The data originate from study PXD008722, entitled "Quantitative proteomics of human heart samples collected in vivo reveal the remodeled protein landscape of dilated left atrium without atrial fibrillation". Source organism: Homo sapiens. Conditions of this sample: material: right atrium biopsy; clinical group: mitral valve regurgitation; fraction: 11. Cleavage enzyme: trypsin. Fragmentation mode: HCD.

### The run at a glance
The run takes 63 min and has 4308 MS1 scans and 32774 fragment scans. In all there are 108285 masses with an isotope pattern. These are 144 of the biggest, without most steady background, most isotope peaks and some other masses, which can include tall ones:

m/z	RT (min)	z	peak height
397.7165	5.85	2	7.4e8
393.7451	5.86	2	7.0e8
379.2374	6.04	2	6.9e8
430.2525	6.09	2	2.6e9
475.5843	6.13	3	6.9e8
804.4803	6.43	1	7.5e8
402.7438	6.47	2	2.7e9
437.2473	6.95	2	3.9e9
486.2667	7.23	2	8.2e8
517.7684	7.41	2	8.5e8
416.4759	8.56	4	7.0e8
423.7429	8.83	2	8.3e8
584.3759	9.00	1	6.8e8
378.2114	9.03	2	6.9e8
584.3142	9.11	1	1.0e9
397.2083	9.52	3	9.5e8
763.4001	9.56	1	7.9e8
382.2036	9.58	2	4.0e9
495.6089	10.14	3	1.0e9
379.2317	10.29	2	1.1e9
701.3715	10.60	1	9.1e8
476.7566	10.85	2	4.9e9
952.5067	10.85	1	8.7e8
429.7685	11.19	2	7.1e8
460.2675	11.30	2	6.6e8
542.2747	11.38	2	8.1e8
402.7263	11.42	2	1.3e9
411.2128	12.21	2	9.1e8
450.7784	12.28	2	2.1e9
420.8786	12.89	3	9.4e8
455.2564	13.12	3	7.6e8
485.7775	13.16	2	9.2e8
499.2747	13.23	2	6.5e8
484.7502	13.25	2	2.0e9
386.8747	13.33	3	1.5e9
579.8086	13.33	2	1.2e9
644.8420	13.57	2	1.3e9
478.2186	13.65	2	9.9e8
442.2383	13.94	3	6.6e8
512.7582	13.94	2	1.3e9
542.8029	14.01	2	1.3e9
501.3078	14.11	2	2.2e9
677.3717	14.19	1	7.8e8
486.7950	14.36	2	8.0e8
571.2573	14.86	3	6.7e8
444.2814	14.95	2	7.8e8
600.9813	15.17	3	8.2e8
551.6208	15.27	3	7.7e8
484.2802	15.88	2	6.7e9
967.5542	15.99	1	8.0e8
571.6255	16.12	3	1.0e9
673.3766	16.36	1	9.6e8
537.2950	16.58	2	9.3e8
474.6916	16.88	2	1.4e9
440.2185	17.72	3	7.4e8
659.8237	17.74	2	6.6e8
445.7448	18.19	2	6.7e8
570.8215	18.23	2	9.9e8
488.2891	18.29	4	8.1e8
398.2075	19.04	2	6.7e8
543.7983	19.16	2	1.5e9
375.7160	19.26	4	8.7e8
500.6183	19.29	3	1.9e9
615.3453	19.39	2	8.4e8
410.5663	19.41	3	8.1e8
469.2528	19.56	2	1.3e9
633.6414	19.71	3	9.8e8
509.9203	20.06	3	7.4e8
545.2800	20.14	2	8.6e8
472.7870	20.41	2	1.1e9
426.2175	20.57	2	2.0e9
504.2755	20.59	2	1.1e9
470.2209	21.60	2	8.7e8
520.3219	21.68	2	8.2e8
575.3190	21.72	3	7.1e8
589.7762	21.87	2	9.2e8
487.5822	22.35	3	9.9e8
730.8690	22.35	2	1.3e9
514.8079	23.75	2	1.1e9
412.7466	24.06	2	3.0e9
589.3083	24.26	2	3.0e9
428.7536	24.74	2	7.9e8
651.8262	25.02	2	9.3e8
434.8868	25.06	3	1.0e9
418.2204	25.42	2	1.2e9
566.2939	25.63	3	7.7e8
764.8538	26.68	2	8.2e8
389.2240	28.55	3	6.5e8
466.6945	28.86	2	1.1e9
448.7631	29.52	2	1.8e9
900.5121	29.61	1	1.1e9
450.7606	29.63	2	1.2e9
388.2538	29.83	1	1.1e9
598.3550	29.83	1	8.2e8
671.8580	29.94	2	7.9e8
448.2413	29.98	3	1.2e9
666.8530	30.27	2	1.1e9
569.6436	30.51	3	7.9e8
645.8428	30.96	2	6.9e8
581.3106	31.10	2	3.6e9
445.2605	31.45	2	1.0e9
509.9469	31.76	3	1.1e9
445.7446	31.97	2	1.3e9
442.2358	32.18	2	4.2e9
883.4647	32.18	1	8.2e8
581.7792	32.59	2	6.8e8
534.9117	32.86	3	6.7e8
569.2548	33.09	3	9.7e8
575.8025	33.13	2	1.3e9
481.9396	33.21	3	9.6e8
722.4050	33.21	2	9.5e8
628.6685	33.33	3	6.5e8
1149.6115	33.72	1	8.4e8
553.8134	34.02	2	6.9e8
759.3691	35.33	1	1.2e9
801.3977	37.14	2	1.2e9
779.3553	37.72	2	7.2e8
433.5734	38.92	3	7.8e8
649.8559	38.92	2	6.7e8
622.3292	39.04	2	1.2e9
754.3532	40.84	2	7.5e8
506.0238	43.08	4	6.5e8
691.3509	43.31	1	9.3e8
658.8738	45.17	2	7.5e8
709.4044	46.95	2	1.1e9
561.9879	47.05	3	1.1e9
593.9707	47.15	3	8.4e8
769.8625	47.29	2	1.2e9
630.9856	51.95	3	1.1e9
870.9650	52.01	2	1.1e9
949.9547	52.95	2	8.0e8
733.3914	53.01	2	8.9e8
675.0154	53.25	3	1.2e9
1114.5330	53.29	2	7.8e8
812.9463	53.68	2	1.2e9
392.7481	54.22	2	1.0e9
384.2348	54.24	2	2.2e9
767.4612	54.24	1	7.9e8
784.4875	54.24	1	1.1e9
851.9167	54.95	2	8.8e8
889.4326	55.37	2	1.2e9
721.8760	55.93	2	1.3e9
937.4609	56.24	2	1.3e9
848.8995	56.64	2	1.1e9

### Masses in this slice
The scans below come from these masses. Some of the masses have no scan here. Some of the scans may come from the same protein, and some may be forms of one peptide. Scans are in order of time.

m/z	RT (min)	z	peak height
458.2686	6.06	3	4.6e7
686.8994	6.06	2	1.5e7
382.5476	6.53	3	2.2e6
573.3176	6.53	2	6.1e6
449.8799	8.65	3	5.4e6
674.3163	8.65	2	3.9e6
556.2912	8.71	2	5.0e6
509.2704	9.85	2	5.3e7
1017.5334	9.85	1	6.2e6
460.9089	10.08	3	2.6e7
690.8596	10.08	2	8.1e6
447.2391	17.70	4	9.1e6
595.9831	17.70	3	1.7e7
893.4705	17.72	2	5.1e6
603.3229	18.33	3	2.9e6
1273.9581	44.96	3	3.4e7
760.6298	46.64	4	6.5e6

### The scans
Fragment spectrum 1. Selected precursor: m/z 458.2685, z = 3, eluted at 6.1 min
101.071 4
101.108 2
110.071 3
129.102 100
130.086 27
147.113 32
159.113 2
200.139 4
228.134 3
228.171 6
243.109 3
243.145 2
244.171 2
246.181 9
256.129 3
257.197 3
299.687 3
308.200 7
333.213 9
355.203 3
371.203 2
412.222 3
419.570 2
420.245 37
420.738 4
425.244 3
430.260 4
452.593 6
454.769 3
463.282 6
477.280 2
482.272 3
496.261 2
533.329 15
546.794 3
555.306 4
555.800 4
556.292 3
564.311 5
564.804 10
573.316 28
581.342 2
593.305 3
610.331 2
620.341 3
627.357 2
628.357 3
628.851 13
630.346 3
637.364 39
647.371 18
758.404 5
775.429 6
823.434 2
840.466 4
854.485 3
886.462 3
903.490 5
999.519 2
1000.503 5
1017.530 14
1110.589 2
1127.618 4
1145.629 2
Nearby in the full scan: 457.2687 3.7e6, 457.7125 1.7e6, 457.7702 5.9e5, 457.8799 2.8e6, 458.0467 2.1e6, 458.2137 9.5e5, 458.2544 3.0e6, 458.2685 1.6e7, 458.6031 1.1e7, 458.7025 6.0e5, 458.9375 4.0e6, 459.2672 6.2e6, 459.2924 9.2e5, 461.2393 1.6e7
Candidate: VKKNQQNISSVK (firm, 99%)
Peak assignments: immonium Q = 101.071; immonium K = 101.108; y1-H2O = 129.102; y1-NH3 = 130.086; y1 = 147.113; NI-CO internal = 200.139; NI internal = 228.134; b2 = 228.171; NQ internal = 243.109; KN internal = 243.145; y2 = 246.181; KK internal = 257.197; b5²⁺ = 299.687; y3 = 333.213; b6-NH3²⁺ = 355.203; KNQ internal = 371.203; b7-NH3²⁺ = 412.222; y4 = 420.245; b7²⁺ = 420.738; y11³⁺ = 425.244; parent-NH3³⁺ = 452.593; b8²⁺ = 477.280; y5 = 533.329; b10-H2O²⁺ = 555.306; b10-NH3²⁺ = 555.800; b10²⁺ = 564.311; y10-NH3²⁺ = 564.804; y10²⁺ = 573.316; b5-NH3 = 581.342; y11-H2O²⁺ = 628.357; y11-NH3²⁺ = 628.851; y6-NH3 = 630.346; y11²⁺ = 637.364; y6 = 647.371; y7-NH3 = 758.404; y7 = 775.429; b7-NH3 = 823.434; b7 = 840.466; y8-NH3 = 886.462; y8 = 903.490; y9-H2O = 999.519; y9-NH3 = 1000.503; y9 = 1017.530; b10-NH3 = 1110.589; b10 = 1127.618; y10 = 1145.629

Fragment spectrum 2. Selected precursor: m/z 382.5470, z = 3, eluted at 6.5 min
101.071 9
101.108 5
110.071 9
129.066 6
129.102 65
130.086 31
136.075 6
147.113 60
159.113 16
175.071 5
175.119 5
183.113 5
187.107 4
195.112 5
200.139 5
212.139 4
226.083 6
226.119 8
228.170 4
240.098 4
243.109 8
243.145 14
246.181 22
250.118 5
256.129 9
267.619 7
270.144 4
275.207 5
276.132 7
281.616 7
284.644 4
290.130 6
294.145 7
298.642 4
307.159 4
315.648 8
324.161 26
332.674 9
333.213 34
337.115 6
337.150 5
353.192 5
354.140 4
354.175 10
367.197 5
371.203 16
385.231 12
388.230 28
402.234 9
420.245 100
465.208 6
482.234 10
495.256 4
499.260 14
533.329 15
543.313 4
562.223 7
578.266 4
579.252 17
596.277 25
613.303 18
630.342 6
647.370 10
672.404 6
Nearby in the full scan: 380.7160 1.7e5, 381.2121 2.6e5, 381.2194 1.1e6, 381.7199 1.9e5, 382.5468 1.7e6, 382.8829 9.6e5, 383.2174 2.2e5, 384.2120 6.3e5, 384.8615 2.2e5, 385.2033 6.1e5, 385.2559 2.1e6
Relative to scan 1, this peptide measures about 227.16 Da lighter. The peaks in common include that scan's y1, y2, y3, y4, y5 and y6. Moved by the same mass, divided by the ion's charge: that scan's b7 to 613.303 (b5 here), b7²⁺ to 307.159 (b5²⁺ here).
Candidate: KNQQNISSVK (firm, 99%)
Peak assignments: immonium Q = 101.071; a1 = 101.108; y1-H2O = 129.102; y1-NH3 = 130.086; y1 = 147.113; SV-CO internal = 159.113; SS internal = 175.071; SV internal = 187.107; b2-NH3 = 226.119; y2-H2O = 228.170; NQ internal = 243.109; b2 = 243.145; y2 = 246.181; b5-NH3²⁺ = 298.642; b5²⁺ = 307.159; y3 = 333.213; b3-H2O = 353.192; b3-NH3 = 354.175; b3 = 371.203; y4-H2O = 402.234; y4 = 420.245; b4-NH3 = 482.234; b4 = 499.260; y5 = 533.329; b5-NH3 = 596.277; b5 = 613.303; y6-NH3 = 630.342; y6 = 647.370

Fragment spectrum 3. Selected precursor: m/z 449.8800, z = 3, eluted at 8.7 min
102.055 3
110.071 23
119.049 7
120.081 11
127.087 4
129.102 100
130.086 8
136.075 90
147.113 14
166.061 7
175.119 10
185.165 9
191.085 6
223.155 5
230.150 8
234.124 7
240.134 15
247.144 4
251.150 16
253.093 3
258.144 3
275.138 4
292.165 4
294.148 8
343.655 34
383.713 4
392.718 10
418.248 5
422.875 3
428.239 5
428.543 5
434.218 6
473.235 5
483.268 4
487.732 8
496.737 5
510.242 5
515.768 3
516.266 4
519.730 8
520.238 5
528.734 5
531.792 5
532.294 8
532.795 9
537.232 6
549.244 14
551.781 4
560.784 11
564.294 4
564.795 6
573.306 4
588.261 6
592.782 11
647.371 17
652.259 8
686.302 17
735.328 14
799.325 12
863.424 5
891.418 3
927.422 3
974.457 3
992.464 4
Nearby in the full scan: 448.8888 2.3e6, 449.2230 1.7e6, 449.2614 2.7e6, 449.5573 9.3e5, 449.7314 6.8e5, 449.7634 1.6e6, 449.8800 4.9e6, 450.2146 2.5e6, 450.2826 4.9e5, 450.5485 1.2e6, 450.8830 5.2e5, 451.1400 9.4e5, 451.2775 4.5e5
Candidate: YKEKFDNEM[Oxidation]K (firm, 99%)
Peak assignments: immonium E = 102.055; immonium F = 120.081; y1-H2O = 129.102; y1-NH3 = 130.086; immonium Y = 136.075; y1 = 147.113; y2-CH4SO = 230.150; b2-NH3 = 275.138; b2 = 292.165; y2 = 294.148; parent-CH4SO³⁺ = 428.543; y4-CH4SO = 473.235; y8-CH4SO²⁺ = 496.737; y8-H2O²⁺ = 519.730; EKFD internal = 520.238; y8²⁺ = 528.734; y4 = 537.232; y9-CH4SO²⁺ = 560.784; y5-CH4SO = 588.261; y9²⁺ = 592.782; y5 = 652.259; y6-CH4SO = 735.328; y6 = 799.325; y7-CH4SO = 863.424; y7 = 927.422; y8-CH4SO = 992.464

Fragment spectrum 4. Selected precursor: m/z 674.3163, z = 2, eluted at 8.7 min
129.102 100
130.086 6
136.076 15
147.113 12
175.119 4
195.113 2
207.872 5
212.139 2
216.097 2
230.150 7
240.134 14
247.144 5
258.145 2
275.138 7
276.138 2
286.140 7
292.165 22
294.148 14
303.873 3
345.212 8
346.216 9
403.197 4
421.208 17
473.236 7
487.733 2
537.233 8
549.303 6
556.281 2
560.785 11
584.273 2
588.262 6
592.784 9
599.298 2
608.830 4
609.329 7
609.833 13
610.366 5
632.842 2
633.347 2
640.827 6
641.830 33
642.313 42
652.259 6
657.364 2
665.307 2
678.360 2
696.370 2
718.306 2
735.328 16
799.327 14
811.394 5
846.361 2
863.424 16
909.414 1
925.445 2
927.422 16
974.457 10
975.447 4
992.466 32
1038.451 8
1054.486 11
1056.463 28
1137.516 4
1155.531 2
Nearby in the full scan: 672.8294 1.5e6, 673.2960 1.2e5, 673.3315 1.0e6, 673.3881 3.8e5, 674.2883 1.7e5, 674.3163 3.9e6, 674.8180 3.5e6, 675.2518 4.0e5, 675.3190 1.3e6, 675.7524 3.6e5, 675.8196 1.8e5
Same neutral mass as scan 3, in a different charge state and at about the same time. Shared peaks include scan 3's b2, y1, y2, y4, y5, y6, y7 and y9²⁺.
Candidate: YKEKFDNEM[Oxidation]K (firm, 99%)
Peak assignments: y1-H2O = 129.102; y1-NH3 = 130.086; immonium Y = 136.076; y1 = 147.113; y2-CH4SO = 230.150; b2-NH3 = 275.138; y2-H2O = 276.138; b2 = 292.165; y2 = 294.148; b3-H2O = 403.197; b3 = 421.208; y4-CH4SO = 473.236; y4 = 537.233; b4 = 549.303; y9-CH4SO²⁺ = 560.785; y9-NH3²⁺ = 584.273; y5-CH4SO = 588.262; y9²⁺ = 592.784; parent-CH4SO²⁺ = 642.313; y5 = 652.259; parent-H2O²⁺ = 665.307; b5-H2O = 678.360; b5 = 696.370; y6-CH4SO = 735.328; y6 = 799.327; b6 = 811.394; y7-CH4SO = 863.424; y7-H2O = 909.414; b7 = 925.445; y7 = 927.422; y8-CH4SO = 992.466; y8-H2O = 1038.451; b8 = 1054.486; y8 = 1056.463; b9-CH4SO = 1137.516

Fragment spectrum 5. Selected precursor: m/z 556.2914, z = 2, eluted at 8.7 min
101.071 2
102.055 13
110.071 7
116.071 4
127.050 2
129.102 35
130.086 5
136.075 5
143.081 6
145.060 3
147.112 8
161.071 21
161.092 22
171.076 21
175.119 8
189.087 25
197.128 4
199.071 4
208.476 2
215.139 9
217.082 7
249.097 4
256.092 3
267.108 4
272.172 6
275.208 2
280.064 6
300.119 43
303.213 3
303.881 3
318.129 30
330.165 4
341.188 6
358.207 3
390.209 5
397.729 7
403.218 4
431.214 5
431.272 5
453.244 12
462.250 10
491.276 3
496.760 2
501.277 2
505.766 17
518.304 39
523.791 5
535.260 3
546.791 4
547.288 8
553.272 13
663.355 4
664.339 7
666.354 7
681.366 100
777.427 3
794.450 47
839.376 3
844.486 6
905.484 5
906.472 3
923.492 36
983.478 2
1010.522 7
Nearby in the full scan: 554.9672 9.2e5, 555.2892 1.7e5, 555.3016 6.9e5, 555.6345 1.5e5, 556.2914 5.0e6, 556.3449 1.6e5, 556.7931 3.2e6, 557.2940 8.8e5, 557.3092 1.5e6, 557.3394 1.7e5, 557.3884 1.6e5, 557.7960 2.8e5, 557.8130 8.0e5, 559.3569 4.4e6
Candidate: TSEIYSQRK (firm, 99%)
Peak assignments: immonium Q = 101.071; immonium E = 102.055; y1-H2O = 129.102; y1-NH3 = 130.086; immonium Y = 136.075; y1 = 147.112; a2 = 161.092; b2-H2O = 171.076; b2 = 189.087; SE-H2O internal = 199.071; SE internal = 217.082; b3-H2O = 300.119; y2 = 303.213; b3 = 318.129; SEI internal = 330.165; y5²⁺ = 341.188; y6²⁺ = 397.729; a4 = 403.218; b4 = 431.214; y3 = 431.272; y7-H2O²⁺ = 453.244; y7²⁺ = 462.250; y8-H2O²⁺ = 496.760; y4-NH3 = 501.277; y8²⁺ = 505.766; y4 = 518.304; YSQR internal = 535.260; parent-H2O²⁺ = 547.288; y5-H2O = 663.355; y5-NH3 = 664.339; y5 = 681.366; y6-NH3 = 777.427; y6 = 794.450; y7-H2O = 905.484; y7-NH3 = 906.472; y7 = 923.492; y8 = 1010.522

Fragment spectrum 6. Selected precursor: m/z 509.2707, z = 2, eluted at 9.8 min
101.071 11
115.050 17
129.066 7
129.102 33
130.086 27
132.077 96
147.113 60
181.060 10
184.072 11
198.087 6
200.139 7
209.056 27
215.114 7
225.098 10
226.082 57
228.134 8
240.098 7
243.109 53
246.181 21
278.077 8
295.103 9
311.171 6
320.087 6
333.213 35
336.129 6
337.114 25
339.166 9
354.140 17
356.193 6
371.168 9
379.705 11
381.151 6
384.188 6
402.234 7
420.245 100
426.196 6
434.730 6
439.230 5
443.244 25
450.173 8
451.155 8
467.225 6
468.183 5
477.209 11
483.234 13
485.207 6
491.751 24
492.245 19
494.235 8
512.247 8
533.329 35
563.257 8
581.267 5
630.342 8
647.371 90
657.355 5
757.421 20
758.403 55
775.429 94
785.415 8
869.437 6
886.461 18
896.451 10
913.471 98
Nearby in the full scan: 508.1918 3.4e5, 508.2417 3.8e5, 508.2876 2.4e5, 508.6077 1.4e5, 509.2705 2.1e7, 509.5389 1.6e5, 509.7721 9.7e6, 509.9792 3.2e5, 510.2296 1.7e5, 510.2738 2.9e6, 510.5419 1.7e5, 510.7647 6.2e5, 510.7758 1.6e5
Compared with scan 2, this peptide measures about 128.09 Da lighter. The peaks in common include scan 2's y1, y2, y3, y4, y5 and y6. Shifted by that mass: that scan's b3 to 243.109 (b2 here), b4 to 371.168 (b3 here), b5 to 485.207 (b4 here).
Candidate: NQQNISSVK (firm, 99%)
Peak assignments: immonium Q = 101.071; y1-H2O = 129.102; y1-NH3 = 130.086; y1 = 147.113; NI-CO internal = 200.139; a2 = 215.114; b2-H2O = 225.098; b2-NH3 = 226.082; NI internal = 228.134; b2 = 243.109; y2 = 246.181; y3 = 333.213; b3-NH3 = 354.140; QNI internal = 356.193; b3 = 371.168; y7-NH3²⁺ = 379.705; y4-H2O = 402.234; y4 = 420.245; y8-H2O²⁺ = 443.244; b4-NH3 = 468.183; b4 = 485.207; y5 = 533.329; b5-NH3 = 581.267; y6-NH3 = 630.342; y6 = 647.371; y7-H2O = 757.421; y7-NH3 = 758.403; y7 = 775.429; y8-NH3 = 886.461

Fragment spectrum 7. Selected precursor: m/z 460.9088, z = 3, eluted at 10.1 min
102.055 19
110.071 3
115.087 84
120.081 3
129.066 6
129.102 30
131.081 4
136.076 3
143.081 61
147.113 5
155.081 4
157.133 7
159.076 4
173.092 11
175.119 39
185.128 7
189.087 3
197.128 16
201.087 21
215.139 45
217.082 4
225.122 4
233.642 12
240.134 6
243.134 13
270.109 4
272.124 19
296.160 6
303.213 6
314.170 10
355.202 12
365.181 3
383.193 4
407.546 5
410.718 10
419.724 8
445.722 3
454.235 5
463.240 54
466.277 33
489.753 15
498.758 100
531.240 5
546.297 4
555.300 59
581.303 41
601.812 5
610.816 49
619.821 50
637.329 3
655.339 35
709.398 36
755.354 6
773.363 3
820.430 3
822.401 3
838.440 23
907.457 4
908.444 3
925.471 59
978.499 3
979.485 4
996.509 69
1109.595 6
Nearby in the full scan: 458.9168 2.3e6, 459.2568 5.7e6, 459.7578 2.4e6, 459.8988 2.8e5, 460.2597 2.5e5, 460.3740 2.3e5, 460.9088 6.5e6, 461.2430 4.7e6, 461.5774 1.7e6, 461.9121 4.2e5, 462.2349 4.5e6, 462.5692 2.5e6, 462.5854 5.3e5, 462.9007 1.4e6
Candidate: AAEIASEKDYKR (firm, 99%)
Peak assignments: immonium E = 102.055; a2 = 115.087; AS-CO internal = 131.081; immonium Y = 136.076; b2 = 143.081; IA-CO internal = 157.133; AS internal = 159.076; AE-CO internal = 173.092; y1 = 175.119; IA internal = 185.128; SE-CO internal = 189.087; AE internal = 201.087; EI-CO internal = 215.139; SE internal = 217.082; EI-H2O internal = 225.122; y3²⁺ = 233.642; EI internal = 243.134; b3 = 272.124; AEI-H2O internal = 296.160; y2 = 303.213; AEI internal = 314.170; y5²⁺ = 355.202; y6-H2O²⁺ = 410.718; y6²⁺ = 419.724; y7-H2O²⁺ = 454.235; y7²⁺ = 463.240; y3 = 466.277; y8-H2O²⁺ = 489.753; y8²⁺ = 498.758; b10-NH3²⁺ = 531.240; y9-H2O²⁺ = 546.297; y9²⁺ = 555.300; y4 = 581.303; y10-H2O²⁺ = 610.816; y10²⁺ = 619.821; y11²⁺ = 655.339; y5 = 709.398; y6-H2O = 820.430; y6 = 838.440; y7-H2O = 907.457; y7-NH3 = 908.444; y7 = 925.471; y8-H2O = 978.499; y8-NH3 = 979.485; y8 = 996.509; y9 = 1109.595

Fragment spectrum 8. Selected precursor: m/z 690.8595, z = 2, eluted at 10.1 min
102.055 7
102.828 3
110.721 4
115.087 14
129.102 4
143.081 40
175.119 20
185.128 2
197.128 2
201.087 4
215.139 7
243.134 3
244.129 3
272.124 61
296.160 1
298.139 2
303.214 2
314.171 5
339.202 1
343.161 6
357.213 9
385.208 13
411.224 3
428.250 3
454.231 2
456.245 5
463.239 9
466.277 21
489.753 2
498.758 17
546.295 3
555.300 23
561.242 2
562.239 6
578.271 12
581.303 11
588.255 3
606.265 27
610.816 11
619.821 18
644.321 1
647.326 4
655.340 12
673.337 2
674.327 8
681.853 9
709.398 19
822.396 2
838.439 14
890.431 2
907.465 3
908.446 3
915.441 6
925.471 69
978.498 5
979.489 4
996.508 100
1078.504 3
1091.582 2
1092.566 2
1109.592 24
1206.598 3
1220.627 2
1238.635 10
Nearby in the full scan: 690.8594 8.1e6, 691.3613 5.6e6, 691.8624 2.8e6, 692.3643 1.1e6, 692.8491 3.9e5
Same neutral mass as scan 7, in a different charge state and at about the same time. Recurring here: that scan's y7, y7²⁺, y8, y8²⁺, y9, y9²⁺, y10²⁺ and y11²⁺.
Candidate: AAEIASEKDYKR (firm, 99%)
Peak assignments: immonium E = 102.055; a2 = 115.087; b2 = 143.081; y1 = 175.119; IA internal = 185.128; AE internal = 201.087; EI-CO internal = 215.139; EI internal = 243.134; a3 = 244.129; b3 = 272.124; AEI-H2O internal = 296.160; y2 = 303.214; AEI internal = 314.171; a4 = 357.213; b4 = 385.208; a5 = 428.250; y7-H2O²⁺ = 454.231; b5 = 456.245; y7²⁺ = 463.239; y3 = 466.277; y8-H2O²⁺ = 489.753; y8²⁺ = 498.758; y9-H2O²⁺ = 546.295; y9²⁺ = 555.300; y4 = 581.303; y10-H2O²⁺ = 610.816; y10²⁺ = 619.821; y11²⁺ = 655.340; parent-H2O²⁺ = 681.853; y5 = 709.398; y6 = 838.439; y7-H2O = 907.465; y7-NH3 = 908.446; b9 = 915.441; y7 = 925.471; y8-H2O = 978.498; y8-NH3 = 979.489; y8 = 996.508; b10 = 1078.504; y9-H2O = 1091.582; y9-NH3 = 1092.566; y9 = 1109.592; b11 = 1206.598; y10-H2O = 1220.627; y10 = 1238.635

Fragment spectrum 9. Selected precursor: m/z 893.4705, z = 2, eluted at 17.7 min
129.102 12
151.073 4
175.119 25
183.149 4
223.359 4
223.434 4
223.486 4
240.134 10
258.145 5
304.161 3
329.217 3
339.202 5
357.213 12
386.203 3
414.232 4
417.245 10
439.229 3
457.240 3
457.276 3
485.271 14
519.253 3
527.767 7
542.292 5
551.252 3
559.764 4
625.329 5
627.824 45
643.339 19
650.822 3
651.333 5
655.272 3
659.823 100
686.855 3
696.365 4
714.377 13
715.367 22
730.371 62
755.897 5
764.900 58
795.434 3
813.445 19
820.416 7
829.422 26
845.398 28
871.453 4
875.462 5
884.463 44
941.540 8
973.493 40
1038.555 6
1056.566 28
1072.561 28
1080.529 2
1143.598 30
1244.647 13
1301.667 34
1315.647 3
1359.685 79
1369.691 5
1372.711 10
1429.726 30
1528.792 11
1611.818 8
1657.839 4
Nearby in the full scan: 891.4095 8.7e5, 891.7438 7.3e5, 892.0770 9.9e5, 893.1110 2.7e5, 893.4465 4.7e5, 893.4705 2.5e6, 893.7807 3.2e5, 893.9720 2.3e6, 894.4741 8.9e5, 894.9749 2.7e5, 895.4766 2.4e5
Candidate: KEVGAGTAVKDSPEIER (firm, 99%)
Peak assignments: y1 = 175.119; b2-H2O = 240.134; b2 = 258.145; y2 = 304.161; a3 = 329.217; b3-H2O = 339.202; b3 = 357.213; b4 = 414.232; y3 = 417.245; a5 = 457.276; b5 = 485.271; b6 = 542.292; b7-H2O = 625.329; b7 = 643.339; y12²⁺ = 651.333; y13²⁺ = 686.855; b8-H2O = 696.365; b8 = 714.377; y14²⁺ = 715.367; y6 = 730.371; y15-H2O²⁺ = 755.897; y15²⁺ = 764.900; b9-H2O = 795.434; b9 = 813.445; y16-H2O²⁺ = 820.416; y16²⁺ = 829.422; y7 = 845.398; parent-H2O²⁺ = 884.463; b10 = 941.540; y8 = 973.493; b11-H2O = 1038.555; b11 = 1056.566; y9 = 1072.561; b12 = 1143.598; y11 = 1244.647; y12 = 1301.667; b14 = 1369.691; y13 = 1372.711; y14 = 1429.726; y15 = 1528.792; b16 = 1611.818; y16 = 1657.839

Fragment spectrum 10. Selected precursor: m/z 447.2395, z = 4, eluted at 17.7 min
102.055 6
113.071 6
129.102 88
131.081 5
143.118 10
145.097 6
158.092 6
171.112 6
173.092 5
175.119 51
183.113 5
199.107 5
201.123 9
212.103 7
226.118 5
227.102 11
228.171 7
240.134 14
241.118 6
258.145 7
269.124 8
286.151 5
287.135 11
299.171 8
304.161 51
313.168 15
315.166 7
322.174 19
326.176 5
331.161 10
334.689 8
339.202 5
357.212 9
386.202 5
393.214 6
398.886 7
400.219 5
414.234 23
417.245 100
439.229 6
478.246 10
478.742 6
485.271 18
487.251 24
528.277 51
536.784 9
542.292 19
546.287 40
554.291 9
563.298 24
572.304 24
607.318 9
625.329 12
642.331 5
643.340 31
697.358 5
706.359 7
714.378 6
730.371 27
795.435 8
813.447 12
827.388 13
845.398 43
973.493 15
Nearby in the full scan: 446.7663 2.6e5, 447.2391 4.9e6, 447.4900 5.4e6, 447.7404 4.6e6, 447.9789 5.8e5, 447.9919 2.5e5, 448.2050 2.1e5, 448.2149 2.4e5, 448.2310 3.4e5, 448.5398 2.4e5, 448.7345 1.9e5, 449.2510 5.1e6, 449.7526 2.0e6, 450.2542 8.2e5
The same neutral mass as scan 9, in a different charge state and at about the same time. The peaks in common include that scan's b8, b9, y1, y2, y3, y6, y7 and y8.
Candidate: KEVGAGTAVKDSPEIER (firm, 99%)
Peak assignments: immonium E = 102.055; AV-CO internal = 143.118; TA-CO internal = 145.097; y1-NH3 = 158.092; AV internal = 171.112; TA internal = 173.092; y1 = 175.119; b4-NH3²⁺ = 199.107; PE internal = 227.102; VK internal = 228.171; b2-H2O = 240.134; b2-NH3 = 241.118; b2 = 258.145; y2-H2O = 286.151; y2-NH3 = 287.135; y2 = 304.161; b7-H2O²⁺ = 313.168; b7²⁺ = 322.174; KDS internal = 331.161; b3-H2O = 339.202; b3 = 357.212; y3-NH3 = 400.219; b4 = 414.234; y3 = 417.245; y8-H2O²⁺ = 478.246; y8-NH3²⁺ = 478.742; b5 = 485.271; y8²⁺ = 487.251; y4-H2O = 528.277; y9²⁺ = 536.784; b6 = 542.292; y4 = 546.287; b12-H2O²⁺ = 563.298; b12²⁺ = 572.304; b7-H2O = 625.329; y12-H2O²⁺ = 642.331; b7 = 643.340; y14-H2O²⁺ = 706.359; b8 = 714.378; y6 = 730.371; b9-H2O = 795.435; b9 = 813.447; y7-H2O = 827.388; y7 = 845.398; y8 = 973.493

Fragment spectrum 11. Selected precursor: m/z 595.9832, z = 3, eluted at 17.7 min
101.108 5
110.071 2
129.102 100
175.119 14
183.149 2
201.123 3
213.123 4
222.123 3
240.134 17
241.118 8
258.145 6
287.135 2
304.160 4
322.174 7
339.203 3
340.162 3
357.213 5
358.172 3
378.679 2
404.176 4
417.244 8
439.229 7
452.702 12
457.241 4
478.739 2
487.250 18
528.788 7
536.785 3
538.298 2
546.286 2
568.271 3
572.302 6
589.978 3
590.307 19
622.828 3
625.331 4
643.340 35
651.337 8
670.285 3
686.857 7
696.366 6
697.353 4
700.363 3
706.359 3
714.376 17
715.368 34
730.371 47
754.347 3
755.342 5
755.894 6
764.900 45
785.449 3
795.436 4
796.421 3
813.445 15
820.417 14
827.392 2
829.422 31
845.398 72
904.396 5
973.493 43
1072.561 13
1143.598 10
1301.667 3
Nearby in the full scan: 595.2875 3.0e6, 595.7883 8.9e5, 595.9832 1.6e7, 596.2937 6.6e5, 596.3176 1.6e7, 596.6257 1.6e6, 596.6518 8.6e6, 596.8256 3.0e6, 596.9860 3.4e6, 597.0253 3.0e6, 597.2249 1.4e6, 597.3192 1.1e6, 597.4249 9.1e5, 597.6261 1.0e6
The same neutral mass as scan 10, at another charge and at about the same time. The peaks in common include scan 10's y2, y3, y4, y6, y7, y8, y8²⁺ and y9²⁺.
Candidate: KEVGAGTAVKDSPEIER (firm, 99%)
Peak assignments: a1 = 101.108; y1 = 175.119; b2-H2O = 240.134; b2-NH3 = 241.118; b2 = 258.145; y2-NH3 = 287.135; y2 = 304.160; b7²⁺ = 322.174; b3-H2O = 339.203; b3 = 357.213; y3 = 417.244; y8-NH3²⁺ = 478.739; y8²⁺ = 487.250; b11²⁺ = 528.788; y9²⁺ = 536.785; y4 = 546.286; b12²⁺ = 572.302; parent-H2O³⁺ = 589.978; parent-NH3³⁺ = 590.307; y11²⁺ = 622.828; b7-H2O = 625.331; b7 = 643.340; y12²⁺ = 651.337; y13²⁺ = 686.857; b8-H2O = 696.366; b8-NH3 = 697.353; y14-H2O²⁺ = 706.359; b8 = 714.376; y14²⁺ = 715.368; y6 = 730.371; y15-H2O²⁺ = 755.894; y15²⁺ = 764.900; a9 = 785.449; b9-H2O = 795.436; b9-NH3 = 796.421; b9 = 813.445; y16-H2O²⁺ = 820.417; y7-H2O = 827.392; y16²⁺ = 829.422; y7 = 845.398; y8 = 973.493; y9 = 1072.561; b12 = 1143.598; y12 = 1301.667

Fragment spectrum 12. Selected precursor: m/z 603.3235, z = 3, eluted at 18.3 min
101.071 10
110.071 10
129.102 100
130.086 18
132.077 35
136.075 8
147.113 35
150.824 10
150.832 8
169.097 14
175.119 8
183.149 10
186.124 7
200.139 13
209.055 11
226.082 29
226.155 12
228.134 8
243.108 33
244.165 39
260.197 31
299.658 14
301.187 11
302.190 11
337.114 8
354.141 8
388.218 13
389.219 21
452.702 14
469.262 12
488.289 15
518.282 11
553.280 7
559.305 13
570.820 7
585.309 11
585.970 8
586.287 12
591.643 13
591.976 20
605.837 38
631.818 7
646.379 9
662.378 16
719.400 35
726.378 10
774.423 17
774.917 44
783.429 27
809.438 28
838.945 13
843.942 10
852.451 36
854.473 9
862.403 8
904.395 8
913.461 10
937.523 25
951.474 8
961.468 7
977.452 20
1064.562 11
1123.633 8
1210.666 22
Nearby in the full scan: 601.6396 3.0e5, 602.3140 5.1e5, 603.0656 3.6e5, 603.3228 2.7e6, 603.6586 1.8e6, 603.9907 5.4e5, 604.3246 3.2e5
Relative to scan 6, the neutral mass is about 790.42 Da heavier. The peaks in common include scan 6's b2 and y1. Moved by the same mass: scan 6's y3 to 1123.633 (y9 here), y4 to 1210.666 (y10 here).
Candidate: NQQNISSVKYKEEIK (firm, 99%)
Peak assignments: immonium Q = 101.071; y1-H2O = 129.102; y1-NH3 = 130.086; immonium Y = 136.075; y1 = 147.113; NI-CO internal = 200.139; b2-NH3 = 226.082; NI internal = 228.134; b2 = 243.108; y2 = 260.197; b3-NH3 = 354.141; y4 = 518.282; y10²⁺ = 605.837; y5 = 646.379; y11²⁺ = 662.378; y12²⁺ = 719.400; y13-H2O²⁺ = 774.423; y13-NH3²⁺ = 774.917; y13²⁺ = 783.429; y6 = 809.438; y14-NH3²⁺ = 838.945; y9 = 1123.633; y10 = 1210.666

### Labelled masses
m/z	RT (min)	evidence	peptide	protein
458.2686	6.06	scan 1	VKKNQQNISSVK	NEBL
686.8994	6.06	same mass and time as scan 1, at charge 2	VKKNQQNISSVK	NEBL
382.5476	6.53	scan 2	KNQQNISSVK	NEBL
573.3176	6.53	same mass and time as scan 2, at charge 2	KNQQNISSVK	NEBL
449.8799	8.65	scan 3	YKEKFDNEM[Oxidation]K	NEBL
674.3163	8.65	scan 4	YKEKFDNEM[Oxidation]K	NEBL
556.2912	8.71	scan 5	TSEIYSQRK	NEBL
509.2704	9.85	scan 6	NQQNISSVK	NEBL
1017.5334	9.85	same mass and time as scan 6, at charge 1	NQQNISSVK	NEBL
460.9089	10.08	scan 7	AAEIASEKDYKR	NEBL
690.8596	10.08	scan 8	AAEIASEKDYKR	NEBL
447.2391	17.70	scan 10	KEVGAGTAVKDSPEIER	NEBL
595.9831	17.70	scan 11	KEVGAGTAVKDSPEIER	NEBL
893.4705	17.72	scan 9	KEVGAGTAVKDSPEIER	NEBL
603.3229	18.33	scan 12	NQQNISSVKYKEEIK	NEBL
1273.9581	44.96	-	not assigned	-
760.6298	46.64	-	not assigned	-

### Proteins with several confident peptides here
- Scans 1, 2, 3, 4, 5, 6, 7, 8, 9, 10, 11 and 12: 8 peptides of Nebulette (NEBL, O76041). These scans cover residues 231-240, 477-488, 551-559 and 597-631 of its 1014 residues.